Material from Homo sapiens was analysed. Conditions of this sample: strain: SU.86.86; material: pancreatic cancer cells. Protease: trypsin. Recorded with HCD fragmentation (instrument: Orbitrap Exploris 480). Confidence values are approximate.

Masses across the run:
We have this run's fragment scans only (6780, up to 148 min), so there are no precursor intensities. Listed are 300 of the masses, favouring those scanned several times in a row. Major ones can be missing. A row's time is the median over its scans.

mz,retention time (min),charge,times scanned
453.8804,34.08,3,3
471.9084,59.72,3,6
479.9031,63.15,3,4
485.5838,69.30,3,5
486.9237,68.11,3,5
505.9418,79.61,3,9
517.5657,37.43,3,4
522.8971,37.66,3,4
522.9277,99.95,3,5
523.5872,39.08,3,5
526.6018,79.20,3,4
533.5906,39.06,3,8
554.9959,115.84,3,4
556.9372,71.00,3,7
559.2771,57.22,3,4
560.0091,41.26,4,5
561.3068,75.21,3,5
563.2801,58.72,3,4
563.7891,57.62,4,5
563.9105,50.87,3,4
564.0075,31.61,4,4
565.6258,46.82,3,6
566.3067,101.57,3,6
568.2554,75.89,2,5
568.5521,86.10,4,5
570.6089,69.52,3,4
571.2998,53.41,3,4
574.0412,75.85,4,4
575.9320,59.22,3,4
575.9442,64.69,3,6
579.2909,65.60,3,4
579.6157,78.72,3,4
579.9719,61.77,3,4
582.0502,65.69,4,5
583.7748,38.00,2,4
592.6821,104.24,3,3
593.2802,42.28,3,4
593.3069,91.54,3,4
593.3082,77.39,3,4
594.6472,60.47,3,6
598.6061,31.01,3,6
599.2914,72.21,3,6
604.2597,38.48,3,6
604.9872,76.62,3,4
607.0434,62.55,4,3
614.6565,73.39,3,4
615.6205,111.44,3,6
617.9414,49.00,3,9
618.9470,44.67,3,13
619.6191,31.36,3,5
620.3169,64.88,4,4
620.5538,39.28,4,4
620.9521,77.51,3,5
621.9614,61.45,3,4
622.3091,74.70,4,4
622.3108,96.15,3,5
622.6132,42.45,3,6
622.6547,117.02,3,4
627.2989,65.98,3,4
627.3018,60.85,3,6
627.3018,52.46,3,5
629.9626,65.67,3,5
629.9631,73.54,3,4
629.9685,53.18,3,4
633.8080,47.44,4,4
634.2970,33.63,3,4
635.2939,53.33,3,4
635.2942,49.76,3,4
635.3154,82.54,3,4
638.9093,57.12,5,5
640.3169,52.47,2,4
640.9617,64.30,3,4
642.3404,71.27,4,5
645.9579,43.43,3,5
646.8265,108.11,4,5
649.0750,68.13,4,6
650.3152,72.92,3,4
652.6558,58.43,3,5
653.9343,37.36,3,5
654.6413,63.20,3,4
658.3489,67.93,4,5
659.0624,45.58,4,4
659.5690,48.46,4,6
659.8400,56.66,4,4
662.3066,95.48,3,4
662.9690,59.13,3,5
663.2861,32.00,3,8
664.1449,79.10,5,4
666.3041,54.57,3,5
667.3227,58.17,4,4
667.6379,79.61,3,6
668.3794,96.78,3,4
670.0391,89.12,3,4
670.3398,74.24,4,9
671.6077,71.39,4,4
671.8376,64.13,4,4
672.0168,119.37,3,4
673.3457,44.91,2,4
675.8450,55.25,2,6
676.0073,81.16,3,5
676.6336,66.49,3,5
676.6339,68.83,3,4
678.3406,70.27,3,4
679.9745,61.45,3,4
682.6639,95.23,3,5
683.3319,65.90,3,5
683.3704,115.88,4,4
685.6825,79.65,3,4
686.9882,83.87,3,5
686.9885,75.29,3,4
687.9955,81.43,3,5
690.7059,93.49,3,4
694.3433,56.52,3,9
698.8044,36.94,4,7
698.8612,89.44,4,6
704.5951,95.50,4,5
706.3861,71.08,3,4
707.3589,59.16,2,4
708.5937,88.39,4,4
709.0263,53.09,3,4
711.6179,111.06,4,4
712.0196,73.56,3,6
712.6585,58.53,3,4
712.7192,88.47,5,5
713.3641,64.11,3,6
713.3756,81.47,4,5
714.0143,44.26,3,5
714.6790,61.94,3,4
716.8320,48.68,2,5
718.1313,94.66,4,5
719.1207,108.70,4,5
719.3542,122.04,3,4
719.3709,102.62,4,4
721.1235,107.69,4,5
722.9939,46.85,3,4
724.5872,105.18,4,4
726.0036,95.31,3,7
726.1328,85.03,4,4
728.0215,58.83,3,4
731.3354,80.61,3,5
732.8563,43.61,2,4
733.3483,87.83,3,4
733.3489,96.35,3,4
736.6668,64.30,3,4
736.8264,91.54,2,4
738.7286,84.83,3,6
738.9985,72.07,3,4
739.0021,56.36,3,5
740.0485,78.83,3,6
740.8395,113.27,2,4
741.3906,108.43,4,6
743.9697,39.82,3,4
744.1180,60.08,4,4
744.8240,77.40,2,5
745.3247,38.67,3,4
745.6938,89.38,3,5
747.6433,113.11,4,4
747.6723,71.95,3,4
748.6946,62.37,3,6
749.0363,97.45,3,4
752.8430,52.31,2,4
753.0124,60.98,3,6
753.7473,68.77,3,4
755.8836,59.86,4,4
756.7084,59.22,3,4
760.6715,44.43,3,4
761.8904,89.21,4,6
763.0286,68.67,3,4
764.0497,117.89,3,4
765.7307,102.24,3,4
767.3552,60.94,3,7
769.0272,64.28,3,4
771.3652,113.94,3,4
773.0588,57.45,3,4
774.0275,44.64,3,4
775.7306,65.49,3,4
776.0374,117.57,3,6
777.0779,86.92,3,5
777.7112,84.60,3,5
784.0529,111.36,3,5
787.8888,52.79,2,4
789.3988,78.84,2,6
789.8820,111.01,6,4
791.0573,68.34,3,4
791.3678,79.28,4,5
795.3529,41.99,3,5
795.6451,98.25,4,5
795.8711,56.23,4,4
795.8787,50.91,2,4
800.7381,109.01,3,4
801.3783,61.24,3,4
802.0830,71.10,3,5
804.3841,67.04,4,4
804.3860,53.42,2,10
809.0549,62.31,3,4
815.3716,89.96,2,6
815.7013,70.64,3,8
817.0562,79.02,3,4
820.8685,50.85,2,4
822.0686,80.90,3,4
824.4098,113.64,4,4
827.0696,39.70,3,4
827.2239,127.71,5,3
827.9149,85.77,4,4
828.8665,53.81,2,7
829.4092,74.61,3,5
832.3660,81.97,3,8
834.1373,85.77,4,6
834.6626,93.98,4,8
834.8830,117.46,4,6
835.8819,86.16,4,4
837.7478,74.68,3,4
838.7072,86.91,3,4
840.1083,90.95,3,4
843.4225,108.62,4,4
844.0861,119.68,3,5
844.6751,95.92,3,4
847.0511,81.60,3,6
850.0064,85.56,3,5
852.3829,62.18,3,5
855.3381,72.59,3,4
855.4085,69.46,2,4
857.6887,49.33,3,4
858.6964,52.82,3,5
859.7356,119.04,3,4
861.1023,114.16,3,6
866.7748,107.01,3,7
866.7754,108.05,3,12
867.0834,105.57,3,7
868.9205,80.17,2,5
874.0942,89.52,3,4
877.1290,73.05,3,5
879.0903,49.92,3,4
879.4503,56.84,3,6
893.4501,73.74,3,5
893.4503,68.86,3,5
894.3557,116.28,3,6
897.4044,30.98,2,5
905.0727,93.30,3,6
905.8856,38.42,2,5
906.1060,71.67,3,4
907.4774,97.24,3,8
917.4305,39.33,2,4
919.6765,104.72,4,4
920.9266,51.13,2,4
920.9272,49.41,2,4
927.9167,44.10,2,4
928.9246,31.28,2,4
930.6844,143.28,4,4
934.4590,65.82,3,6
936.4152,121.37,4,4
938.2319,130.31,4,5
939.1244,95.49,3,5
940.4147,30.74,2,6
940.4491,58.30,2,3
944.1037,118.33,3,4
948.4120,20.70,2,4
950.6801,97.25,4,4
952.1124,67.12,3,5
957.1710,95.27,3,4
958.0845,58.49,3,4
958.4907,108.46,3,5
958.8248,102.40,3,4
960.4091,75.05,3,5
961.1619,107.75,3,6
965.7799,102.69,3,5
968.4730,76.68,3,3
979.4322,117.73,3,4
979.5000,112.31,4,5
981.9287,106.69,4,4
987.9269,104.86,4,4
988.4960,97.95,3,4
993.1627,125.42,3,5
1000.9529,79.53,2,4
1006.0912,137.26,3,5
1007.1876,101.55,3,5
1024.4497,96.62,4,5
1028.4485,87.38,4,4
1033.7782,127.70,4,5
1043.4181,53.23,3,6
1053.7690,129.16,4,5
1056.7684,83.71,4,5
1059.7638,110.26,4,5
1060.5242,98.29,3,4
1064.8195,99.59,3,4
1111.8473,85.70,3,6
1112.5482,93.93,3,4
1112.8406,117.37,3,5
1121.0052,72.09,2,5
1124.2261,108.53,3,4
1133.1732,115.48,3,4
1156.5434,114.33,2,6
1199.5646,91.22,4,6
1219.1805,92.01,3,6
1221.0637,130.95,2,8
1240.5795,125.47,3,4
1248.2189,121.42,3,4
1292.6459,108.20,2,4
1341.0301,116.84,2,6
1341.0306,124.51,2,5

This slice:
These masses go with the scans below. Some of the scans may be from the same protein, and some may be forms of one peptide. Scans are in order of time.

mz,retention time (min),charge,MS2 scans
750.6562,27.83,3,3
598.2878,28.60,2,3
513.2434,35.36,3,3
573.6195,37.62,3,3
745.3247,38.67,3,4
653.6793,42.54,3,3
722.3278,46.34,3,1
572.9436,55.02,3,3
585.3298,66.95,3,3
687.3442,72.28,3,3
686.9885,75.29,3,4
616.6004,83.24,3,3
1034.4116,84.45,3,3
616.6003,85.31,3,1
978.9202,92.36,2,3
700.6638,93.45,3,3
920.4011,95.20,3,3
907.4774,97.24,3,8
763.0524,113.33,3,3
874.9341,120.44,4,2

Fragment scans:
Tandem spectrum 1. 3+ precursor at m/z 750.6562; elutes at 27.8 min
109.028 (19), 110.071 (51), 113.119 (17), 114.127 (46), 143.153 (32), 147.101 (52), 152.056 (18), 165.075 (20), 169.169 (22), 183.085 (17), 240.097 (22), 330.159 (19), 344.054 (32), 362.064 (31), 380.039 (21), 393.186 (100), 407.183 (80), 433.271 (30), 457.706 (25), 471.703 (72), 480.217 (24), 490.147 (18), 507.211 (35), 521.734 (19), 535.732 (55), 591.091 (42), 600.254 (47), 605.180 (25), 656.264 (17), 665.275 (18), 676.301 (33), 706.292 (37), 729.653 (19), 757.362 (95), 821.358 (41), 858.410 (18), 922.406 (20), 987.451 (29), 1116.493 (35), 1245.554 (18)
Peak assignments: y7-CH4SO+ at 757.362, b3++ at 407.183, b4++ at 471.703, b5++ at 535.732, H immonium at 110.071, b6++ at 600.254, y7+ at 821.358, y6-H2O+ at 706.292, y10-CH4SO+ at 1116.493, b2+ at 676.301, b1+ at 433.271, y9-CH4SO+ at 987.451, y8+ at 922.406, y8-CH4SO+ at 858.410, b7-NH3++ at 656.264
Call: [+304.2071]-QY[+79.9663]HEQEETPEMM[+15.9949]AAR
Match probability: 50%
Other contenders: [+304.2071]-QY[+79.9663]HEQEETPEM[+15.9949]MAAR (prob. 45%)
The doubt is over which residue is modified.
Protein: Epidermal growth factor receptor kinase substrate 8 (EPS8, Q12929)

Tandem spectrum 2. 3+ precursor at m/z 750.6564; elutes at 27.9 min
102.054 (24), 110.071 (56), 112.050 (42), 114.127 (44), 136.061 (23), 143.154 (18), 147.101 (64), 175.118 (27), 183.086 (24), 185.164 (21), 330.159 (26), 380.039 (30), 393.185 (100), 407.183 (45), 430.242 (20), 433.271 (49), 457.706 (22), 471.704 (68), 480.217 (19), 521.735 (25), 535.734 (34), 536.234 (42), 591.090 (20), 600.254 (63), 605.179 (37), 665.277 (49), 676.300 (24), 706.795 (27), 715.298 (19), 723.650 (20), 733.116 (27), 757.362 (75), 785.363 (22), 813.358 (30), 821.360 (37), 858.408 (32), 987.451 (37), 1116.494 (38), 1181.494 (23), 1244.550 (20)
Peak assignments: y7-CH4SO+ at 757.362, b4++ at 471.704, b6++ at 600.254, H immonium at 110.071, b1+ at 433.271, b3++ at 407.183, b5++ M+1 at 536.234, y10-CH4SO+ at 1116.494, y9-CH4SO+ at 987.451, y7+ at 821.360, b5++ at 535.734, y8-CH4SO+ at 858.408, b3+ at 813.358, y1+ at 175.118, b2+ at 676.300, E immonium at 102.054, b6-H2O+ at 1181.494, a3+ at 785.363, y11-CH4SO+ at 1244.550, b8++ at 715.298
Call: [+304.2071]-QY[+79.9663]HEQEETPEM[+15.9949]MAAR
Match probability: 50%
Other contenders: [+304.2071]-QY[+79.9663]HEQEETPEMM[+15.9949]AAR (prob. 50%)
The doubt is over which residue is modified.
Protein: Epidermal growth factor receptor kinase substrate 8 (EPS8, Q12929)

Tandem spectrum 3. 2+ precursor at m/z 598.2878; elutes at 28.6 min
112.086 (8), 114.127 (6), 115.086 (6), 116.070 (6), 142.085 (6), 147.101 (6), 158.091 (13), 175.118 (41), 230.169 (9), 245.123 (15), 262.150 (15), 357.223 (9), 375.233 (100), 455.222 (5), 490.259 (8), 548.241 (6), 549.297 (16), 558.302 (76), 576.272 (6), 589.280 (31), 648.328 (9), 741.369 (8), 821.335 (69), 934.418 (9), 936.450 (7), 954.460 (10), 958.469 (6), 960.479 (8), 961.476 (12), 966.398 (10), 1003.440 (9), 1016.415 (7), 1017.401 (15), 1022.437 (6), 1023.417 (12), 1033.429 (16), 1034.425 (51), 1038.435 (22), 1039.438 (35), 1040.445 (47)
Peak assignments: y3+ at 375.233, b4+ at 821.335, y1+ at 175.118, prec-H2O++ at 589.280, prec-H3PO4++ at 549.297, y2+ at 262.150, y2-NH3+ at 245.123, y1-NH3+ at 158.091, b5+ at 934.418, y6+ at 648.328, b6-H2O+ at 1003.440, y3-H2O+ at 357.223, R-NH3 immonium at 112.086, y4+ at 490.259, b1+ at 548.241
Call: [+304.2071]-Y[+79.9663]GTDLSR
Match probability: 99%
Protein: Sodium/potassium-transporting ATPase subunit alpha-1 (ATP1A1, P05023)

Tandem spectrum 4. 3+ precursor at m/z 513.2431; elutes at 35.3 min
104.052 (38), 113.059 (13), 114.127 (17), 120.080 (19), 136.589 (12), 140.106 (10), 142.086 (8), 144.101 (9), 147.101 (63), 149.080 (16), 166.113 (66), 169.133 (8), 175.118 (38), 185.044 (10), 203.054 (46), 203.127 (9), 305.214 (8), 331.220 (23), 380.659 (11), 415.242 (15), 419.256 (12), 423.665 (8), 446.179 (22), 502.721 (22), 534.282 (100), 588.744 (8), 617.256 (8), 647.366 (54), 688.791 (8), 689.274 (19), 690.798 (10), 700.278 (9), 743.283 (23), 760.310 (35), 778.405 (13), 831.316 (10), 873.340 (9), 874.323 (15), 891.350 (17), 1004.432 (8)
Peak assignments: b3+ at 534.282, y2++ at 166.113, b4+ at 647.366, M immonium at 104.052, y1+ at 175.118, y5+ at 760.310, y5-NH3+ at 743.283, y2+ at 331.220, y6++ at 446.179, y7++ at 502.721, y4+ at 689.274, y6+ at 891.350, y6-NH3+ at 874.323, b5+ at 778.405, b2+ at 419.256, y5++ at 380.659, y6-H2O+ at 873.340, y9++ at 588.744, y7+ at 1004.432, whole tag at 305.214
Call: [+304.2071]-GGDLMAY[+79.9663]DRR
Match probability: 99%
Protein: Heterogeneous nuclear ribonucleoprotein K (HNRNPK, P61978)

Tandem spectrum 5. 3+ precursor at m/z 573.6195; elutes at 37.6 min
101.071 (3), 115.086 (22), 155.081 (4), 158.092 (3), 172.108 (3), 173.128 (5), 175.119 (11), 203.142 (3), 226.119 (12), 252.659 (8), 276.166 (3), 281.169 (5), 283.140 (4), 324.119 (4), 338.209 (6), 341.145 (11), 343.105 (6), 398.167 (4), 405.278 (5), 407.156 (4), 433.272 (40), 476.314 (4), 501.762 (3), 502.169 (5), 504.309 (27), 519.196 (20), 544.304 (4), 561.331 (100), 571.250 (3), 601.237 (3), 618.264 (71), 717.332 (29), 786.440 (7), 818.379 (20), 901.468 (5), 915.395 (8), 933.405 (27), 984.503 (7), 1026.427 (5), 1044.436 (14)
Peak assignments: b3+ at 561.331, y4+ at 618.264, b1+ at 433.272, y5+ at 717.332, b2+ at 504.309, y7+ at 933.405, y6+ at 818.379, y3+ at 519.196, y8-NH3+ at 1044.436, PQ internal at 226.119, y1+ at 175.119, PQD internal at 341.145, y7-H2O+ at 915.395, b5+ at 786.440, b7-H2O+ at 984.503, VY[+79.9663] internal at 343.105, b6+ at 901.468, y3-NH3+ at 502.169, a1+ at 405.278, b3-NH3+ at 544.304, a2+ at 476.314, GP internal at 155.081, GPQ internal at 283.140, GPQD internal at 398.167, Q immonium at 101.071, y2+ at 276.166, y4-NH3+ at 601.237, y9-NH3++ at 571.250, y1-NH3+ at 158.092
Call: [+304.2071]-QAGPQDTVVY[+79.9663]TR
Match probability: 99%
Protein: Sciellin (SCEL, O95171)

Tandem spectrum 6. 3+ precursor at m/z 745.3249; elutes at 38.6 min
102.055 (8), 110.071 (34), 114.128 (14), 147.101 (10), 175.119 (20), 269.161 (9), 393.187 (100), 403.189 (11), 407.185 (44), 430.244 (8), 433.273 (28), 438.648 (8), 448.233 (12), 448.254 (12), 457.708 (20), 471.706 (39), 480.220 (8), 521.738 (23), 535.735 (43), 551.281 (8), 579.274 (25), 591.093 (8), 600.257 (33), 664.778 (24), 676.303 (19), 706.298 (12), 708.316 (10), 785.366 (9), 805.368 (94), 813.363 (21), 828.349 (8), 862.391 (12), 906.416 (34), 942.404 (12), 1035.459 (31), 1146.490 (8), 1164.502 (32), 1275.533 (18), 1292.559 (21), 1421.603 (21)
Peak assignments: y7+ at 805.368, b3++ at 407.185, b5++ at 535.735, b4++ at 471.706, y8+ at 906.416, H immonium at 110.071, b6++ at 600.257, y10+ at 1164.502, y9+ at 1035.459, b1+ at 433.273, y5+ at 579.274, b7++ at 664.778, y12+ at 1421.603, b3+ at 813.363, y11+ at 1292.559, y1+ at 175.119, b2+ at 676.303, y11-NH3+ at 1275.533, b8-H2O++ at 706.298, y4+ at 448.233, b4+ at 942.404, y7++ at 403.189, y6+ at 708.316, a3+ at 785.366, b10++ at 828.349, E immonium at 102.055, y10-H2O+ at 1146.490
Call: [+304.2071]-QY[+79.9663]HEQEETPEMMAAR
Match probability: 99%
Protein: Epidermal growth factor receptor kinase substrate 8 (EPS8, Q12929)

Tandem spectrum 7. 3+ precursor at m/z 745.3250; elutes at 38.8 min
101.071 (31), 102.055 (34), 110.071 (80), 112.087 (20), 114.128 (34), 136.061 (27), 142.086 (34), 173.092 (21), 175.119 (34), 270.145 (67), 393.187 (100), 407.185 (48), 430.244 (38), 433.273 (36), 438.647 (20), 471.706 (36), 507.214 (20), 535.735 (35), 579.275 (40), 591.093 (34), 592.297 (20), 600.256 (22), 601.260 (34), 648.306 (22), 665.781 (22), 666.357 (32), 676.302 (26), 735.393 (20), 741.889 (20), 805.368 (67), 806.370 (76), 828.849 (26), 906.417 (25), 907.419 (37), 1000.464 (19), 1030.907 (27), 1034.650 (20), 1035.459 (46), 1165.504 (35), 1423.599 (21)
Same precursor as scan 6 and at about the same time. Shared peaks include that scan's b4++, b5++, b6++, y1+, y5+, y7+, y8+ and y9+.
Peak assignments: H immonium at 110.071, y7+ at 805.368, b3++ at 407.185, y9+ at 1035.459, y5+ at 579.275, b4++ at 471.706, b1+ at 433.273, b5++ at 535.735, E immonium at 102.055, y1+ at 175.119, Q immonium at 101.071, b2+ at 676.302, y8+ at 906.417, a2+ at 648.306, b6++ at 600.256, R-NH3 immonium at 112.087
Call: [+304.2071]-QY[+79.9663]HEQEETPEMMAAR
Match probability: 99%
Protein: Epidermal growth factor receptor kinase substrate 8 (EPS8, Q12929)

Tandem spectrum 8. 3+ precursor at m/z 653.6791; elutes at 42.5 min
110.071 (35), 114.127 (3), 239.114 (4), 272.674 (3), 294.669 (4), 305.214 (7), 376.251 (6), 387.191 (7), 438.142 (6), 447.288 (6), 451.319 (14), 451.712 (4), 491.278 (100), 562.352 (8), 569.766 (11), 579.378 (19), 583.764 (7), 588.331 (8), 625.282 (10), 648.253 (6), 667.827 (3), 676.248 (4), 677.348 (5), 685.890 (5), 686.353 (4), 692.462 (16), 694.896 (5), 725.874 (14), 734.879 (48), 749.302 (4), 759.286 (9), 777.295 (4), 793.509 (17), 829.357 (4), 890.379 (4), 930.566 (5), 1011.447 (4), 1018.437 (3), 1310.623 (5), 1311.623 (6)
Peak assignments: b2+ at 491.278, y9++ at 734.879, H immonium at 110.071, y2+ at 579.378, y4+ at 793.509, y3+ at 692.462, y1+ at 451.319, y9-H2O++ at 725.874, b8-H2O++ at 625.282, y2-NH3+ at 562.352, b3+ at 588.331, b7++ at 583.764, whole tag at 305.214, PPY[+79.9663] internal at 438.142, b1+ at 376.251, y5+ at 930.566, y8-H2O++ at 677.348, TH internal at 239.114, y8++ at 686.353, PPY[+79.9663]TH internal at 676.248, b6-H2O+ at 1011.447, PPY[+79.9663]THT internal at 777.295
Call: [+304.2071]-ADPPY[+79.9663]THTIQK[+304.2071]
Match probability: 95%
Protein: Epidermal growth factor receptor kinase substrate 8 (EPS8, Q12929)

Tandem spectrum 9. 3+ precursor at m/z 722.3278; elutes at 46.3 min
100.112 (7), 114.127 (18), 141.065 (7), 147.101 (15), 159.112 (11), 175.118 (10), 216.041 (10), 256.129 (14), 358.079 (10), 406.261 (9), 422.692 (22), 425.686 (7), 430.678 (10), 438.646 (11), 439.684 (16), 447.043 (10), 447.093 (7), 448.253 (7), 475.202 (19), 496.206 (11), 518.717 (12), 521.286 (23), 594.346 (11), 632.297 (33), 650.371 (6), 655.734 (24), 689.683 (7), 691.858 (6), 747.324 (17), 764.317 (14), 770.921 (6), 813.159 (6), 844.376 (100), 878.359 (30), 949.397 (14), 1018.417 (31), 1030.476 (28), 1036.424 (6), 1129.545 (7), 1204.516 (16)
Peak assignments: y8+ at 844.376, y6+ at 632.297, b6-H2O+ at 1018.417, b4+ at 878.359, y10+ at 1030.476, b2+ at 521.286, y8++ at 422.692, y7+ at 747.324, b8-H2O+ at 1204.516, b5+ at 949.397, b3+ at 764.317, y1+ at 175.118, Y(ph) immonium at 216.041, Y[+79.9663]N internal at 358.079, b1+ at 406.261, y11+ at 1129.545, b6+ at 1036.424
Call: [+304.2071]-TDY[+79.9663]NASVSVPDSSGPER
Match probability: 99%
Protein: Heterogeneous nuclear ribonucleoprotein K (HNRNPK, P61978)

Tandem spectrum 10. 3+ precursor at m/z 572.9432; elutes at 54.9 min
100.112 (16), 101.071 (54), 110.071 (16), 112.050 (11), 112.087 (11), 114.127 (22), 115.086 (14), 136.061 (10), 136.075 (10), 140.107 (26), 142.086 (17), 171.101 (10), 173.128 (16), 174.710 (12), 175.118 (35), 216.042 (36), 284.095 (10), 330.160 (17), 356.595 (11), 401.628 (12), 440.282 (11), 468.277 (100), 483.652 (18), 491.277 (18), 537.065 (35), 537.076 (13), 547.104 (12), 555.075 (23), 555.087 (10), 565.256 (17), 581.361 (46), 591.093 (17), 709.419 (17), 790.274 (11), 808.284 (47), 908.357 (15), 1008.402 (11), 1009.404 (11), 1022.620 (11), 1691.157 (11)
Peak assignments: b1+ at 468.277, Q immonium at 101.071, y6+ at 808.284, b2+ at 581.361, Y(ph) immonium at 216.042, y1+ at 175.118, y5+ at 565.256, b3+ at 709.419, y6-H2O+ at 790.274, y8+ M+1 at 1009.404, a1+ at 440.282, y8+ at 1008.402, R-NH3 immonium at 112.087, Y immonium at 136.075
Call: [+304.2071]-YIQTVY[+79.9663]STSDR
Match probability: 99%
Protein: Sciellin (SCEL, O95171)

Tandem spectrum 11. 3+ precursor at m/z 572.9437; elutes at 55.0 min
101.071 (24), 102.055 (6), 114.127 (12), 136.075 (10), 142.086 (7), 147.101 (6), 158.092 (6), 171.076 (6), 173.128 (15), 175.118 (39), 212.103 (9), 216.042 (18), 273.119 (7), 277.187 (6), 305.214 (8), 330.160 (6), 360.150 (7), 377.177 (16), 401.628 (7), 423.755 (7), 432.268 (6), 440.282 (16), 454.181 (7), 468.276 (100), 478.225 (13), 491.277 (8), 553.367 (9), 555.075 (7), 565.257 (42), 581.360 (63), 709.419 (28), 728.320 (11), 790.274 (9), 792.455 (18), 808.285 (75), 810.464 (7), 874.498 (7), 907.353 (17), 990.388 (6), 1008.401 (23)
Same precursor as scan 10 and at about the same time. Shared peaks include that scan's b1+, b2+, b3+, y1+, y5+, y6+ and y8+.
Peak assignments: b1+ at 468.276, y6+ at 808.285, b2+ at 581.360, y5+ at 565.257, y1+ at 175.118, b3+ at 709.419, Q immonium at 101.071, y8+ at 1008.401, b4-H2O+ at 792.455, Y(ph) immonium at 216.042, y7+ at 907.353, y3+ at 377.177, a1+ at 440.282, y4+ at 478.225, Y immonium at 136.075, y6-H2O+ at 790.274, a2+ at 553.367, whole tag at 305.214, y3-NH3+ at 360.150, b4+ at 810.464, y7++ at 454.181, y2-NH3+ at 273.119, y1-NH3+ at 158.092, y8-H2O+ at 990.388
Call: [+304.2071]-YIQTVY[+79.9663]STSDR
Match probability: 99%
Protein: Sciellin (SCEL, O95171)

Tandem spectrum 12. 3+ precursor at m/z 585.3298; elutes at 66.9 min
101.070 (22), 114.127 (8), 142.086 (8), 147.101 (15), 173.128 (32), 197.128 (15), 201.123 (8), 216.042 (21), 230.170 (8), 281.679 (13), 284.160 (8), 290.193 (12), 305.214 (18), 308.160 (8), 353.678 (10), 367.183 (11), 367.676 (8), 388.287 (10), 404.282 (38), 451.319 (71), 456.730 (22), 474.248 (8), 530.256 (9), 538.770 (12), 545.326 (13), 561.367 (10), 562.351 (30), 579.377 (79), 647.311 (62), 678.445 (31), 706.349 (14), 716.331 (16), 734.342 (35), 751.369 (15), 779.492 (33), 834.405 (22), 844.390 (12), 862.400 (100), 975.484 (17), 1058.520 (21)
Peak assignments: b4+ at 862.400, y2+ at 579.377, y1+ at 451.319, b2+ at 647.311, b1+ at 404.282, b3+ at 734.342, y4+ at 779.492, TV-CO internal at 173.128, y3+ at 678.445, y2-NH3+ at 562.351, a4+ at 834.405, Q immonium at 101.070, b6-H2O+ at 1058.520, Y(ph) immonium at 216.042, whole tag at 305.214, b5+ at 975.484, b3-H2O+ at 716.331, a3+ at 706.349, y2-NH3++ at 281.679, y7-H2O++ at 545.326, y2++ at 290.193, b4-H2O+ at 844.390, y2-H2O+ at 561.367, TV internal at 201.123
Call: [+304.2071]-VY[+79.9663]SQITVQK[+304.2071]
Match probability: 99%
Protein: Epidermal growth factor receptor kinase substrate 8 (EPS8, Q12929)

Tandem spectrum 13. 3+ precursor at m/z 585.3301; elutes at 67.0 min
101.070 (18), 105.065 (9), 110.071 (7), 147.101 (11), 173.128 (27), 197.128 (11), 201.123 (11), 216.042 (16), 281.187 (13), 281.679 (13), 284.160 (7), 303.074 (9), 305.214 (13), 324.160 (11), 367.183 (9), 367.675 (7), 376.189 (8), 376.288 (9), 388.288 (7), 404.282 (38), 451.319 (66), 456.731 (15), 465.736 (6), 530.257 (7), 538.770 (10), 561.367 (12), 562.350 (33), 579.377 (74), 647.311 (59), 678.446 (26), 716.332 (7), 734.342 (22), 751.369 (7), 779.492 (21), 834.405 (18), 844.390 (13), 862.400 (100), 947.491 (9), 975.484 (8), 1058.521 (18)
Same precursor as scan 12 and at about the same time. The peaks in common include scan 12's b2+, b3+, b4+, b5+, y1+, y2+, y3+ and y4+.
Peak assignments: b4+ at 862.400, y2+ at 579.377, y1+ at 451.319, b2+ at 647.311, b1+ at 404.282, y2-NH3+ at 562.350, TV-CO internal at 173.128, y3+ at 678.446, b3+ at 734.342, y4+ at 779.492, Q immonium at 101.070, a4+ at 834.405, b6-H2O+ at 1058.521, Y(ph) immonium at 216.042, y2-NH3++ at 281.679, whole tag at 305.214, b4-H2O+ at 844.390, y2-H2O+ at 561.367, TV internal at 201.123, a5+ at 947.491, a1+ at 376.288, b5+ at 975.484, b3-H2O+ at 716.332
Call: [+304.2071]-VY[+79.9663]SQITVQK[+304.2071]
Match probability: 99%
Protein: Epidermal growth factor receptor kinase substrate 8 (EPS8, Q12929)

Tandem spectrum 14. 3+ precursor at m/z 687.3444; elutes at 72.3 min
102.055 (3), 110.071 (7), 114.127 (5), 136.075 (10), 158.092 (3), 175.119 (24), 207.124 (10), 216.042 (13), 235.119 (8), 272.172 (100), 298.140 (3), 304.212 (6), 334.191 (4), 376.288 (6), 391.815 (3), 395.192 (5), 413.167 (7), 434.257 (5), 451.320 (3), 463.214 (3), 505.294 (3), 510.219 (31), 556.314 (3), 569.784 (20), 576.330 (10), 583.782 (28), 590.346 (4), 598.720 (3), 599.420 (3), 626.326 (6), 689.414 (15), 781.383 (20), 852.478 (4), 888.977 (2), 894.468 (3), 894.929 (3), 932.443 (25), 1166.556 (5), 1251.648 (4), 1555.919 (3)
Peak assignments: y2+ at 272.172, PPEAD internal at 510.219, b7++ at 583.782, b5+ at 932.443, y1+ at 175.119, y7+ at 781.383, b4+ at 689.414, Y(ph) immonium at 216.042, PH-CO internal at 207.124, b3+ at 576.330, Y immonium at 136.075, PH internal at 235.119, H immonium at 110.071, PEAD internal at 413.167, b7+ at 1166.556, b1+ at 434.257, PPEA internal at 395.192, y8+ at 894.468, E immonium at 102.055, PEA internal at 298.140, b2+ at 505.294, y1-NH3+ at 158.092, b13++ at 894.929
Call: [+304.2071]-EAALY[+79.9663]PHLPPEADPR
Match probability: 99%
Protein: Sequestosome-1 (SQSTM1, Q13501)

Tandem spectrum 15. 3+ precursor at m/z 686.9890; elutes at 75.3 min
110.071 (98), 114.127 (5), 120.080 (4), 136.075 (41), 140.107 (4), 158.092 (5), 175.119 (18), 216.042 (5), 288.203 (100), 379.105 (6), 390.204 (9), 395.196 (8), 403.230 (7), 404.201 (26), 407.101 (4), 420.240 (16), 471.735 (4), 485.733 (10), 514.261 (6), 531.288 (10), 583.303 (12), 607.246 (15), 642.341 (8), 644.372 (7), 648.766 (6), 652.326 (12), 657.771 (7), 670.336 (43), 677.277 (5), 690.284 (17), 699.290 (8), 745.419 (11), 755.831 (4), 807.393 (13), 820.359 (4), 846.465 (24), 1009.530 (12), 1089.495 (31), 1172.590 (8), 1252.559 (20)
Peak assignments: y2+ at 288.203, H immonium at 110.071, b3+ at 670.336, Y immonium at 136.075, y8+ at 1089.495, b4++ at 404.201, y7+ at 846.465, y9+ at 1252.559, y1+ at 175.119, b1+ at 420.240, b6++ at 607.246, b4+ at 807.393, b2+ at 583.303, b3-H2O+ at 652.326, y6+ at 745.419, b5++ at 485.733, y4+ at 531.288, b4-H2O++ at 395.196, a3+ at 642.341, b8-H2O++ at 699.290, y5+ at 644.372, y3+ at 403.230, b7++ at 657.771, b7-H2O++ at 648.766, YY[+79.9663]-CO internal at 379.105, y4-NH3+ at 514.261, y1-NH3+ at 158.092, Y(ph) immonium at 216.042, y12++ at 820.359, b9-H2O++ at 755.831, YY[+79.9663] internal at 407.101
Call: [+304.2071]-DYSHYY[+79.9663]TTIQDLR
Match probability: 90%
Other contenders: [+304.2071]-DYSHY[+79.9663]YTTIQDLR (prob. 5%)
The doubt is over which residue is modified.
Protein: Keratin, type I cytoskeletal 19 (KRT19, P08727) (or a close relative)

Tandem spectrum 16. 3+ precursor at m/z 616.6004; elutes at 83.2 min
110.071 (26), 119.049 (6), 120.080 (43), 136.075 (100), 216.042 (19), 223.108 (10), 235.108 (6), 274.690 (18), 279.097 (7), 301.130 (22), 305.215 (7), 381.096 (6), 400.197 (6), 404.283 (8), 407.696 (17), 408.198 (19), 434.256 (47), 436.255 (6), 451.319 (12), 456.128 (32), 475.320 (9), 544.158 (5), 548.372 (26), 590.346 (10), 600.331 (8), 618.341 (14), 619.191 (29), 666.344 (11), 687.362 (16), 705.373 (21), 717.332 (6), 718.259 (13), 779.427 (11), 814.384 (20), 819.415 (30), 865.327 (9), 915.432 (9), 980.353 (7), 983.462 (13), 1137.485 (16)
Peak assignments: Y immonium at 136.075, b1+ at 434.256, F immonium at 120.080, y3+ at 456.128, y4+ at 619.191, H immonium at 110.071, YH internal at 301.130, b4+ at 705.373, Y(ph) immonium at 216.042, b4-H2O+ at 687.362, b3+ at 618.341, b6+ at 983.462, y5+ at 718.259, a3+ at 590.346, y6+ at 865.327, b3-H2O+ at 600.331, whole tag at 305.215, YD internal at 279.097, y7+ at 980.353, VYH internal at 400.197, HY[+79.9663] internal at 381.096, YHY[+79.9663] internal at 544.158
Call: [+304.2071]-EPSSYDFVYHY[+79.9663]G
Match probability: 98%
Protein: Engulfment and cell motility protein 2 (ELMO2, Q96JJ3)

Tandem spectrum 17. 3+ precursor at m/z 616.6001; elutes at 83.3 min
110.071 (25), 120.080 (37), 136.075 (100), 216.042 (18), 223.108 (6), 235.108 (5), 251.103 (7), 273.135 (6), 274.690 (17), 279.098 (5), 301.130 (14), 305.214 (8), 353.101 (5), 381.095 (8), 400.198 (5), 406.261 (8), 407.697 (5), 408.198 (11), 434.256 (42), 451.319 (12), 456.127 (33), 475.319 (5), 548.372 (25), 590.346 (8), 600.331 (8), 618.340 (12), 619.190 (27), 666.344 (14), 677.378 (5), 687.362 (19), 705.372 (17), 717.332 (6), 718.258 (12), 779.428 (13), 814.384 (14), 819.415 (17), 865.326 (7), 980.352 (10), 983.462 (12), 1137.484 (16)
Same precursor as scan 16 and at about the same time. The peaks in common include that scan's b3+, b4+, b6+, y3+, y4+, y5+, y6+ and y7+.
Peak assignments: Y immonium at 136.075, b1+ at 434.256, F immonium at 120.080, y3+ at 456.127, y4+ at 619.190, H immonium at 110.071, b4-H2O+ at 687.362, Y(ph) immonium at 216.042, b4+ at 705.372, YH internal at 301.130, b6+ at 983.462, y5+ at 718.258, b3+ at 618.340, y7+ at 980.352, a3+ at 590.346, b3-H2O+ at 600.331, whole tag at 305.214, HY[+79.9663] internal at 381.095, a1+ at 406.261, SY internal at 251.103, y6+ at 865.326, YH-CO internal at 273.135, SY-CO internal at 223.108, VYH internal at 400.198, YD internal at 279.098, HY[+79.9663]-CO internal at 353.101, a4+ at 677.378
Call: [+304.2071]-EPSSYDFVYHY[+79.9663]G
Match probability: 98%
Protein: Engulfment and cell motility protein 2 (ELMO2, Q96JJ3)

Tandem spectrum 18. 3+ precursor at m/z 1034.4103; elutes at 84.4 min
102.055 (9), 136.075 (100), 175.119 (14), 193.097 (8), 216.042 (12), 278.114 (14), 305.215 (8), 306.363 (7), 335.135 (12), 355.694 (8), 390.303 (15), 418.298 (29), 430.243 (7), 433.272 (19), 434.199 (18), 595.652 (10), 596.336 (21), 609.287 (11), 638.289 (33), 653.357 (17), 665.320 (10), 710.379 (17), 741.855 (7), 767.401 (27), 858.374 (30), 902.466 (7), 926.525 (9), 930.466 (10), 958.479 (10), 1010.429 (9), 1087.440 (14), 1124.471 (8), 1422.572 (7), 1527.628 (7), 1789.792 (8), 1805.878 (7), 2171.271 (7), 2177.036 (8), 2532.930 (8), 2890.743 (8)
Peak assignments: Y immonium at 136.075, y6+ at 638.289, y8+ at 858.374, b6+ at 767.401, b3+ at 596.336, b2+ at 433.272, y4+ at 434.199, b4+ at 653.357, b5+ at 710.379, y10+ at 1087.440, YN internal at 278.114, y1+ at 175.119, YNG internal at 335.135, Y(ph) immonium at 216.042, b7+ at 1010.429, whole tag at 305.215, b9+ at 1124.471
Call: [+304.2071]-GAYGGGY[+79.9663]GGYDDYNGYNDGYGFGSDR
Match probability: 75%
Other contenders: [+304.2071]-GAYGGGYGGY[+79.9663]DDYNGYNDGYGFGSDR (prob. 5%); none of these (prob. 20%)
The doubt is over which residue is modified.
Protein: Heterogeneous nuclear ribonucleoprotein H (HNRNPH1, P31943), if the peptide is right

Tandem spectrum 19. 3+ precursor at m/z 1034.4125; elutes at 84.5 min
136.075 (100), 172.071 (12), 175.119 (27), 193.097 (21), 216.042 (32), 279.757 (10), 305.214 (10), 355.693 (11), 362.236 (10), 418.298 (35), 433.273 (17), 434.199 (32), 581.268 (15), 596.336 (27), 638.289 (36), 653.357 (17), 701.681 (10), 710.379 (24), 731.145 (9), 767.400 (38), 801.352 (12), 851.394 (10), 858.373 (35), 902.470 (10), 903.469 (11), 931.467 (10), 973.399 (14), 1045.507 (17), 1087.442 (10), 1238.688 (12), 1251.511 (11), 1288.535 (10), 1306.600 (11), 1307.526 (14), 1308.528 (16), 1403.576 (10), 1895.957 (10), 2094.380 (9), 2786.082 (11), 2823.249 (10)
Peak assignments: Y immonium at 136.075, b6+ at 767.400, y6+ at 638.289, y8+ at 858.373, y4+ at 434.199, Y(ph) immonium at 216.042, b3+ at 596.336, y1+ at 175.119, b5+ at 710.379, b4+ at 653.357, b2+ at 433.273, y12+ M+1 at 1308.528, y5+ at 581.268, y9+ at 973.399, y12+ at 1307.526, y7+ at 801.352, NG internal at 172.071, y10+ at 1087.442, whole tag at 305.214, b1+ at 362.236
Call: [+304.2071]-GAYGGGYGGY[+79.9663]DDYNGYNDGYGFGSDR
Match probability: 55%
Other contenders: [+304.2071]-GAYGGGYGGYDDY[+79.9663]NGYNDGYGFGSDR (prob. 20%); [+304.2071]-GAYGGGY[+79.9663]GGYDDYNGYNDGYGFGSDR (prob. 20%)
The doubt is over which residue is modified.
Protein: Heterogeneous nuclear ribonucleoprotein H (HNRNPH1, P31943)

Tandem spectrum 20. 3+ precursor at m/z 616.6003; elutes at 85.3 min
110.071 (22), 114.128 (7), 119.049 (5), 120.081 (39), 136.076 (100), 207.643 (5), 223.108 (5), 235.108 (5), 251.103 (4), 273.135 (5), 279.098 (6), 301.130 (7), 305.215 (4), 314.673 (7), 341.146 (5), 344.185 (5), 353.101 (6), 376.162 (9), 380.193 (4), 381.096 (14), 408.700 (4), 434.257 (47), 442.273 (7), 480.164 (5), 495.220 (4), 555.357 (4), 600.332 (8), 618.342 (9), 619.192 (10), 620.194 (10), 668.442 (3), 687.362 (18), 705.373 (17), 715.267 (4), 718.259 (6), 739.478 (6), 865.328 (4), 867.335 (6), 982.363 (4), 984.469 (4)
Same precursor as scan 16, but 2 min later. A modification may sit on another residue here, which would move the fragments between the two sites. The peaks in common include scan 16's b1+, b3+, b4+, y4+, y5+ and y6+.
Peak assignments: Y immonium at 136.076, b1+ at 434.257, F immonium at 120.081, H immonium at 110.071, b4-H2O+ at 687.362, b4+ at 705.373, Y[+79.9663]H internal at 381.096, y4+ at 619.192, y3+ at 376.162, b3+ at 618.342, b3-H2O+ at 600.332, HY internal at 301.130, y5+ at 718.259, YD internal at 279.098, Y[+79.9663]H-CO internal at 353.101, HY-CO internal at 273.135, VY[+79.9663]H internal at 480.164, SY-CO internal at 223.108, SY internal at 251.103, whole tag at 305.215, y6+ at 865.328
Call: [+304.2071]-EPSSYDFVY[+79.9663]HYG
Match probability: 95%
Protein: Engulfment and cell motility protein 2 (ELMO2, Q96JJ3)

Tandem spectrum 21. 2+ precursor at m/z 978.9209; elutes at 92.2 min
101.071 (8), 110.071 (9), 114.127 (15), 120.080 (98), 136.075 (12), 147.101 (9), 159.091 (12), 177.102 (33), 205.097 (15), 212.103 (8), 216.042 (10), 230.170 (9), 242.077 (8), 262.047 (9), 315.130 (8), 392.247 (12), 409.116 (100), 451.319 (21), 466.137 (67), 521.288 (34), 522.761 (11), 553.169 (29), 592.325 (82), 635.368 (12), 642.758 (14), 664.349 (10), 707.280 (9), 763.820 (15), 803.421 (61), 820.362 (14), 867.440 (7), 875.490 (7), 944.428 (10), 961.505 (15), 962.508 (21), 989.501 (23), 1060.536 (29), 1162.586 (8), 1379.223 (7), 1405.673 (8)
Peak assignments: y2+ at 409.116, F immonium at 120.080, b3+ at 592.325, y3+ at 466.137, b5+ at 803.421, b2+ at 521.288, GF-CO internal at 177.102, b7+ at 1060.536, y4+ at 553.169, b6+ at 989.501, GF internal at 205.097, a6+ at 961.505, W immonium at 159.091, Y immonium at 136.075, b1+ at 392.247, Y(ph) immonium at 216.042, y1+ at 262.047, Q immonium at 101.071, PN internal at 212.103
Call: [+304.2071]-SEAPNWATQDSGFY[+79.9663]
Match probability: 99%
Protein: Eukaryotic translation initiation factor 3 subunit E (EIF3E, P60228)

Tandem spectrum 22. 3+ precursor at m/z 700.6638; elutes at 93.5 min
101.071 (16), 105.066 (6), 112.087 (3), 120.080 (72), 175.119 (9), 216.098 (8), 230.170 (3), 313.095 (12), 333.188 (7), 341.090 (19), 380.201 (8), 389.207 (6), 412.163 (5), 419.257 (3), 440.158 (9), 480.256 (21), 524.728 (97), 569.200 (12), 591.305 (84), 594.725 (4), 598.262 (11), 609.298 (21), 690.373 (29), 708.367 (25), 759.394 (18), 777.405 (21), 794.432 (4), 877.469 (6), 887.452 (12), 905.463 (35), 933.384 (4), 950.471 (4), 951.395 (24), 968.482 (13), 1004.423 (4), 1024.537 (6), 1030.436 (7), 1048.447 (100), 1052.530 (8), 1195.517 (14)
Peak assignments: y8+ at 1048.447, y8++ at 524.728, b3+ at 591.305, F immonium at 120.080, b6+ at 905.463, b4+ at 690.373, y6+ at 708.367, y7+ at 951.395, b5+ at 777.405, y4+ at 480.256, y5+ at 609.298, PY[+79.9663] internal at 341.090, b5-H2O+ at 759.394, Q immonium at 101.071, y9+ at 1195.517, PY[+79.9663]-CO internal at 313.095, PY[+79.9663]VE internal at 569.200, b6-H2O+ at 887.452, y9++ at 598.262, PY[+79.9663]V internal at 440.158, y1+ at 175.119, b7+ at 1052.530, SQ internal at 216.098, y3+ at 333.188, y8-H2O+ at 1030.436, a6+ at 877.469, a7+ at 1024.537, y7-H2O+ at 933.384, b1+ at 419.257, R-NH3 immonium at 112.087
Call: [+304.2071]-NGDVSQFPY[+79.9663]VEFTGR
Match probability: 99%
Protein: Transmembrane protein 106B (TMEM106B, Q9NUM4)

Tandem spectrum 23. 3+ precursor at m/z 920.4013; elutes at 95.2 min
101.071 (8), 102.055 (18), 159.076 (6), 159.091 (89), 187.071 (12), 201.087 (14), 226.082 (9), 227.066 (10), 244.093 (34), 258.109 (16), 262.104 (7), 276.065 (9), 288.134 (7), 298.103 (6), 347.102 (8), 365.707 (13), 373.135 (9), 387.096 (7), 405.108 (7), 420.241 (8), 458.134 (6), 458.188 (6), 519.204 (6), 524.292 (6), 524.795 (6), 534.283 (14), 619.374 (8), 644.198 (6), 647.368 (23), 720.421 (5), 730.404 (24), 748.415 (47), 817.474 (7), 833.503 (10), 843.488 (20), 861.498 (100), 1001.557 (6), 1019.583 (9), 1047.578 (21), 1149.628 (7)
Peak assignments: b5+ at 861.498, W immonium at 159.091, b4+ at 748.415, y2-H2O+ at 244.093, b4-H2O+ at 730.404, b3+ at 647.368, b6+ at 1047.578, b5-H2O+ at 843.488, E immonium at 102.055, AGE internal at 258.109, b2+ at 534.283, AE internal at 201.087, GE internal at 187.071, a5+ at 833.503, y4-NH3+ at 373.135, C[+57.0215]D internal at 276.065, a6+ at 1019.583, a3+ at 619.374, C[+57.0215]DA internal at 347.102, b1+ at 420.241, y2+ at 262.104, EC[+57.0215]D-H2O internal at 387.096, WT internal at 288.134, EC[+57.0215]D internal at 405.108, y5+ at 519.204, SA internal at 159.076, a4+ at 720.421
Call: [+304.2071]-DNLTLWTSDSAGEEC[+57.0215]DAAEGAEN
Match probability: 90%
Protein: 14-3-3 protein theta (YWHAQ, P27348)

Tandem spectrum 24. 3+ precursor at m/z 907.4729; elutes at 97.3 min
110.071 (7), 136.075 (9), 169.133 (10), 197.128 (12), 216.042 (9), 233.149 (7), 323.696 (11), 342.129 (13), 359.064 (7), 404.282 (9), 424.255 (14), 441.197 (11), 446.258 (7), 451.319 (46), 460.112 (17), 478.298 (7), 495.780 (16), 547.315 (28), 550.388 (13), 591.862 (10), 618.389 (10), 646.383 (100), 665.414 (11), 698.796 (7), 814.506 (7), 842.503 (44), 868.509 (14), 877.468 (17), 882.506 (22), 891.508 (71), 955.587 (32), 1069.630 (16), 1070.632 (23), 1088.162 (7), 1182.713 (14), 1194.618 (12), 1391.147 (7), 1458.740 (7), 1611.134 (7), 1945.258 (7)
Peak assignments: b3+ at 646.383, y5+ at 891.508, y1+ at 451.319, b5+ at 842.503, b6+ at 955.587, b2+ at 547.315, TY[+79.9663]D internal at 460.112, b7+ at 1069.630, PVIN internal at 424.255, b8+ at 1182.713, y2+ at 550.388, PED internal at 342.129, y8+ at 1194.618, VP internal at 197.128, PEDV internal at 441.197, y3+ at 665.414, VP-CO internal at 169.133, a3+ at 618.389, Y immonium at 136.075, Y(ph) immonium at 216.042, a5+ at 814.506, y5++ at 446.258, Y[+79.9663]D internal at 359.064
Call: [+304.2071]-QNVPVINITY[+79.9663]DSTPEDVK[+304.2071]
Match probability: 85%
Other contenders: [+304.2071]-QNVPVINIT[+79.9663]YDSTPEDVK[+304.2071] (prob. 10%)
The doubt is over which residue is modified.
Protein: Epidermal growth factor receptor kinase substrate 8 (EPS8, Q12929)

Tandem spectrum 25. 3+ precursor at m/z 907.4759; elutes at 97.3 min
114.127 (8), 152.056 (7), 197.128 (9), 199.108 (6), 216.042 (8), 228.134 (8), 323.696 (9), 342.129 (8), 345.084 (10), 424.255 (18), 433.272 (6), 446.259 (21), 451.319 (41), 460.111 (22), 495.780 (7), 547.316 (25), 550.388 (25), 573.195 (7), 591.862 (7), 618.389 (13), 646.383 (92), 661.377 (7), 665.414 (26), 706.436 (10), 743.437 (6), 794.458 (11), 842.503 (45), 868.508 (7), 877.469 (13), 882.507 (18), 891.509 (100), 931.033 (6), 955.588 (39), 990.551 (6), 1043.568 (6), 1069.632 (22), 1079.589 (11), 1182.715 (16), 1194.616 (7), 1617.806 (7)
The same precursor as scan 24 and at about the same time. The peaks in common include scan 24's b7+, b8+, y1+, y2+, y3+, y5+, y5++ and y8+.
Peak assignments: y5+ at 891.509, b3+ at 646.383, b5+ at 842.503, y1+ at 451.319, b6+ at 955.588, y3+ at 665.414, b2+ at 547.316, y2+ at 550.388, b7+ at 1069.632, TY[+79.9663]D internal at 460.111, y5++ at 446.259, PVIN internal at 424.255, b8+ at 1182.715, a3+ at 618.389, y7+ at 1079.589, y4+ at 794.458, TY[+79.9663] internal at 345.084, VP internal at 197.128, IN internal at 228.134, Y(ph) immonium at 216.042, PED internal at 342.129, y8+ at 1194.616, ITY[+79.9663]D internal at 573.195, b4+ at 743.437, b1+ at 433.272, TP internal at 199.108
Call: [+304.2071]-QNVPVINITY[+79.9663]DSTPEDVK[+304.2071]
Match probability: 80%
Other contenders: [+304.2071]-QNVPVINIT[+79.9663]YDSTPEDVK[+304.2071] (prob. 15%)
The doubt is over which residue is modified.
Protein: Epidermal growth factor receptor kinase substrate 8 (EPS8, Q12929)

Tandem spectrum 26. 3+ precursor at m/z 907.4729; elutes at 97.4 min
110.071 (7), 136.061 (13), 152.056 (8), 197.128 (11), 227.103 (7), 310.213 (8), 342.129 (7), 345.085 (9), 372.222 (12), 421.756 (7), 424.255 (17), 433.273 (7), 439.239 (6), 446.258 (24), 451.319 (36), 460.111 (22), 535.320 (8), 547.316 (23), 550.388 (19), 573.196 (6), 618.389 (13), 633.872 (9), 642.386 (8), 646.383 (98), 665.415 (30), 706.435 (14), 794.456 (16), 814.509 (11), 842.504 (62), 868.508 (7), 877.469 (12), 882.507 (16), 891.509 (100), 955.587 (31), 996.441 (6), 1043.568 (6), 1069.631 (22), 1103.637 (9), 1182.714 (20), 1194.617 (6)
The same precursor as scan 24 and at about the same time. The peaks in common include that scan's b7+, b8+, y1+, y2+, y3+, y5+, y5++ and y8+.
Peak assignments: y5+ at 891.509, b3+ at 646.383, b5+ at 842.504, y1+ at 451.319, b6+ at 955.587, y3+ at 665.415, y5++ at 446.258, b2+ at 547.316, TY[+79.9663]D internal at 460.111, b7+ at 1069.631, b8+ at 1182.714, y2+ at 550.388, PVIN internal at 424.255, y4+ at 794.456, a3+ at 618.389, a5+ at 814.509, VP internal at 197.128, TY[+79.9663] internal at 345.085, PVI internal at 310.213, b1+ at 433.273, PE internal at 227.103, PED internal at 342.129, y8+ at 1194.617, ITY[+79.9663]D internal at 573.196
Call: [+304.2071]-QNVPVINITY[+79.9663]DSTPEDVK[+304.2071]
Match probability: 95%
Protein: Epidermal growth factor receptor kinase substrate 8 (EPS8, Q12929)

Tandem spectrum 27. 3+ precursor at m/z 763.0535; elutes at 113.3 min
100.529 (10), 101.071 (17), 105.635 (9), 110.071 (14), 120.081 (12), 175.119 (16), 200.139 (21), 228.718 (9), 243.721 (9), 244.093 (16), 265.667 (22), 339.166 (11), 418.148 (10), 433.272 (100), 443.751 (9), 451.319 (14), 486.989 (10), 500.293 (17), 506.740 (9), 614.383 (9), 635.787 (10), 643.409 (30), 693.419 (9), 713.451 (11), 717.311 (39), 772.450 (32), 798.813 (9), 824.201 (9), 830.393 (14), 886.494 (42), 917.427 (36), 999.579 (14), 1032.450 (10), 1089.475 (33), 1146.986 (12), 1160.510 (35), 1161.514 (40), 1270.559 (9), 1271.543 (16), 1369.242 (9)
Peak assignments: b1+ at 433.272, b5+ at 886.494, y9+ M+1 at 1161.514, y4+ at 717.311, y6+ at 917.427, y9+ at 1160.510, y8+ at 1089.475, b4+ at 772.450, b3+ at 643.409, Q immonium at 101.071, EN internal at 244.093, y1+ at 175.119, y10-NH3+ at 1271.543, b6+ at 999.579, y5+ at 830.393, y7+ at 1032.450, y2+ at 418.148, y10-H2O++ at 635.787, y10-H2O+ at 1270.559
Call: [+304.2071]-QPLENLQAGDSIWIY[+79.9663]R
Match probability: 99%
Protein: Sciellin (SCEL, O95171)

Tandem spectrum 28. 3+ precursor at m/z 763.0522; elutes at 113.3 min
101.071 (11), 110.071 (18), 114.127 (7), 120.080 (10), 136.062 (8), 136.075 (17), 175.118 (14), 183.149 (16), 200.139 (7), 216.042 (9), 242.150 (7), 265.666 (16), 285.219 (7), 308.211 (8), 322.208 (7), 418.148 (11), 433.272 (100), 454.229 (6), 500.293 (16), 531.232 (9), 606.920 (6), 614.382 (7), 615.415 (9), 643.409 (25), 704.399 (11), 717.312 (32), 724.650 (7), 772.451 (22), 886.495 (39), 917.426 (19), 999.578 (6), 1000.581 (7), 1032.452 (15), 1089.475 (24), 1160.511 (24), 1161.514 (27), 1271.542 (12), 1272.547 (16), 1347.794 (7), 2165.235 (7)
The same precursor as scan 27 and at about the same time. Recurring here: scan 27's b6+, y1+, y2+, y4+, y6+, y7+, y8+ and y9+.
Peak assignments: b1+ at 433.272, b5+ at 886.495, y4+ at 717.312, y9+ M+1 at 1161.514, b3+ at 643.409, y9+ at 1160.511, y8+ at 1089.475, b4+ at 772.451, y6+ at 917.426, Y immonium at 136.075, y10-NH3+ M+1 at 1272.547, y7+ at 1032.452, y1+ at 175.118, y10-NH3+ at 1271.542, y2+ at 418.148, Q immonium at 101.071, y3+ at 531.232, a3+ at 615.415, Y(ph) immonium at 216.042, b6+ M+1 at 1000.581, LQ internal at 242.150, PLEN internal at 454.229, b6+ at 999.578
Call: [+304.2071]-QPLENLQAGDSIWIY[+79.9663]R
Match probability: 99%
Protein: Sciellin (SCEL, O95171)

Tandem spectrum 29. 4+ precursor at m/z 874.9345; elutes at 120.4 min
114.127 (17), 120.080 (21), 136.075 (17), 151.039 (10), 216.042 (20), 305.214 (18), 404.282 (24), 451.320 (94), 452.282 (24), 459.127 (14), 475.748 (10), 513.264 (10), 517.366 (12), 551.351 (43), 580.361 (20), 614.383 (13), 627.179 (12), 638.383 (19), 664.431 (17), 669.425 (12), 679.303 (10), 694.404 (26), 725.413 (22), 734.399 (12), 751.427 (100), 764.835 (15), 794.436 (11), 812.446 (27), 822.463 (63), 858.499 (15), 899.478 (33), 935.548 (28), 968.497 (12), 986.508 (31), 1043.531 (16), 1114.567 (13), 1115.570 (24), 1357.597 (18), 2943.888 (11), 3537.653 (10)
Peak assignments: y4+ at 751.427, y1+ at 451.320, y5+ at 822.463, b2+ at 551.351, b6+ at 899.478, b7+ at 986.508, y6+ at 935.548, b5+ at 812.446, y3+ at 694.404, b1+ at 452.282, b4+ at 725.413, F immonium at 120.080, Y(ph) immonium at 216.042, y2+ at 580.361, b3+ at 638.383, b10+ at 1357.597, whole tag at 305.214, Y immonium at 136.075, b8+ at 1043.531, SGAY[+79.9663] internal at 459.127, b9+ at 1114.567, b7-H2O+ at 968.497, y4-NH3+ at 734.399, b5-H2O+ at 794.436
Call: [+304.2071]-FVSSSSSGAY[+79.9663]GGGYGGVLTASDGLLAGNEK[+304.2071]
Match probability: 99%
Protein: Keratin, type I cytoskeletal 19 (KRT19, P08727) (or a close relative)

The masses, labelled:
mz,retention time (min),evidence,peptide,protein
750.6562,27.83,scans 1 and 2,[+304.2071]-QY[+79.9663]HEQEETPEMM[+15.9949]AAR (site uncertain),EPS8
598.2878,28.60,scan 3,[+304.2071]-Y[+79.9663]GTDLSR,ATP1A1
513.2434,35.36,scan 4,[+304.2071]-GGDLMAY[+79.9663]DRR,HNRNPK
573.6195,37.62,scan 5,[+304.2071]-QAGPQDTVVY[+79.9663]TR,SCEL
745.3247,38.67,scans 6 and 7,[+304.2071]-QY[+79.9663]HEQEETPEMMAAR,EPS8
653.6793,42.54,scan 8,[+304.2071]-ADPPY[+79.9663]THTIQK[+304.2071],EPS8
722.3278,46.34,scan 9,[+304.2071]-TDY[+79.9663]NASVSVPDSSGPER,HNRNPK
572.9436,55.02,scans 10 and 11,[+304.2071]-YIQTVY[+79.9663]STSDR,SCEL
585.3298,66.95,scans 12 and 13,[+304.2071]-VY[+79.9663]SQITVQK[+304.2071],EPS8
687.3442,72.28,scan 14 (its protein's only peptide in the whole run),[+304.2071]-EAALY[+79.9663]PHLPPEADPR,SQSTM1 (rests on one peptide)
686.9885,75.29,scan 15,[+304.2071]-DYSHYY[+79.9663]TTIQDLR (site uncertain),KRT19 (or a close relative)
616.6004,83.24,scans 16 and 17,[+304.2071]-EPSSYDFVYHY[+79.9663]G,ELMO2
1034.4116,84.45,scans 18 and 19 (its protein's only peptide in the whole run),[+304.2071]-GAYGGGY[+79.9663]GGYDDYNGYNDGYGFGSDR (uncertain),"HNRNPH1, if the peptide is right (rests on one peptide)"
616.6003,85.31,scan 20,[+304.2071]-EPSSYDFVY[+79.9663]HYG,ELMO2
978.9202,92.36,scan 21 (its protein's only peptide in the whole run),[+304.2071]-SEAPNWATQDSGFY[+79.9663],EIF3E (rests on one peptide)
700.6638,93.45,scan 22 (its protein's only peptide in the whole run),[+304.2071]-NGDVSQFPY[+79.9663]VEFTGR,TMEM106B (rests on one peptide)
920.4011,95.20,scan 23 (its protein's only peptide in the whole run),[+304.2071]-DNLTLWTSDSAGEEC[+57.0215]DAAEGAEN,YWHAQ (rests on one peptide)
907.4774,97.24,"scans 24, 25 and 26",[+304.2071]-QNVPVINITY[+79.9663]DSTPEDVK[+304.2071],EPS8
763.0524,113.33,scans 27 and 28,[+304.2071]-QPLENLQAGDSIWIY[+79.9663]R,SCEL
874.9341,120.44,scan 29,[+304.2071]-FVSSSSSGAY[+79.9663]GGGYGGVLTASDGLLAGNEK[+304.2071],KRT19 (or a close relative)

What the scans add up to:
- Scans 1, 2, 6, 7, 8, 12, 13, 24, 25 and 26: 4 peptides of Epidermal growth factor receptor kinase substrate 8 (EPS8, Q12929). These scans cover residues 251-265, 598-608, 714-731 and 773-781 of its 822 residues.
- Scans 4 and 9: 2 peptides of Heterogeneous nuclear ribonucleoprotein K (HNRNPK, P61978). These scans cover residues 70-86 and 317-326 of its 463 residues.
- Scans 5, 10, 11, 27 and 28: 3 peptides of Sciellin (SCEL, O95171). These scans cover residues 571-582, 603-613 and 655-670 of its 688 residues.
- Scans 15 and 29: 2 peptides of Keratin, type I cytoskeletal 19 (KRT19, P08727). These scans cover residues 52-81 and 126-138 of its 400 residues.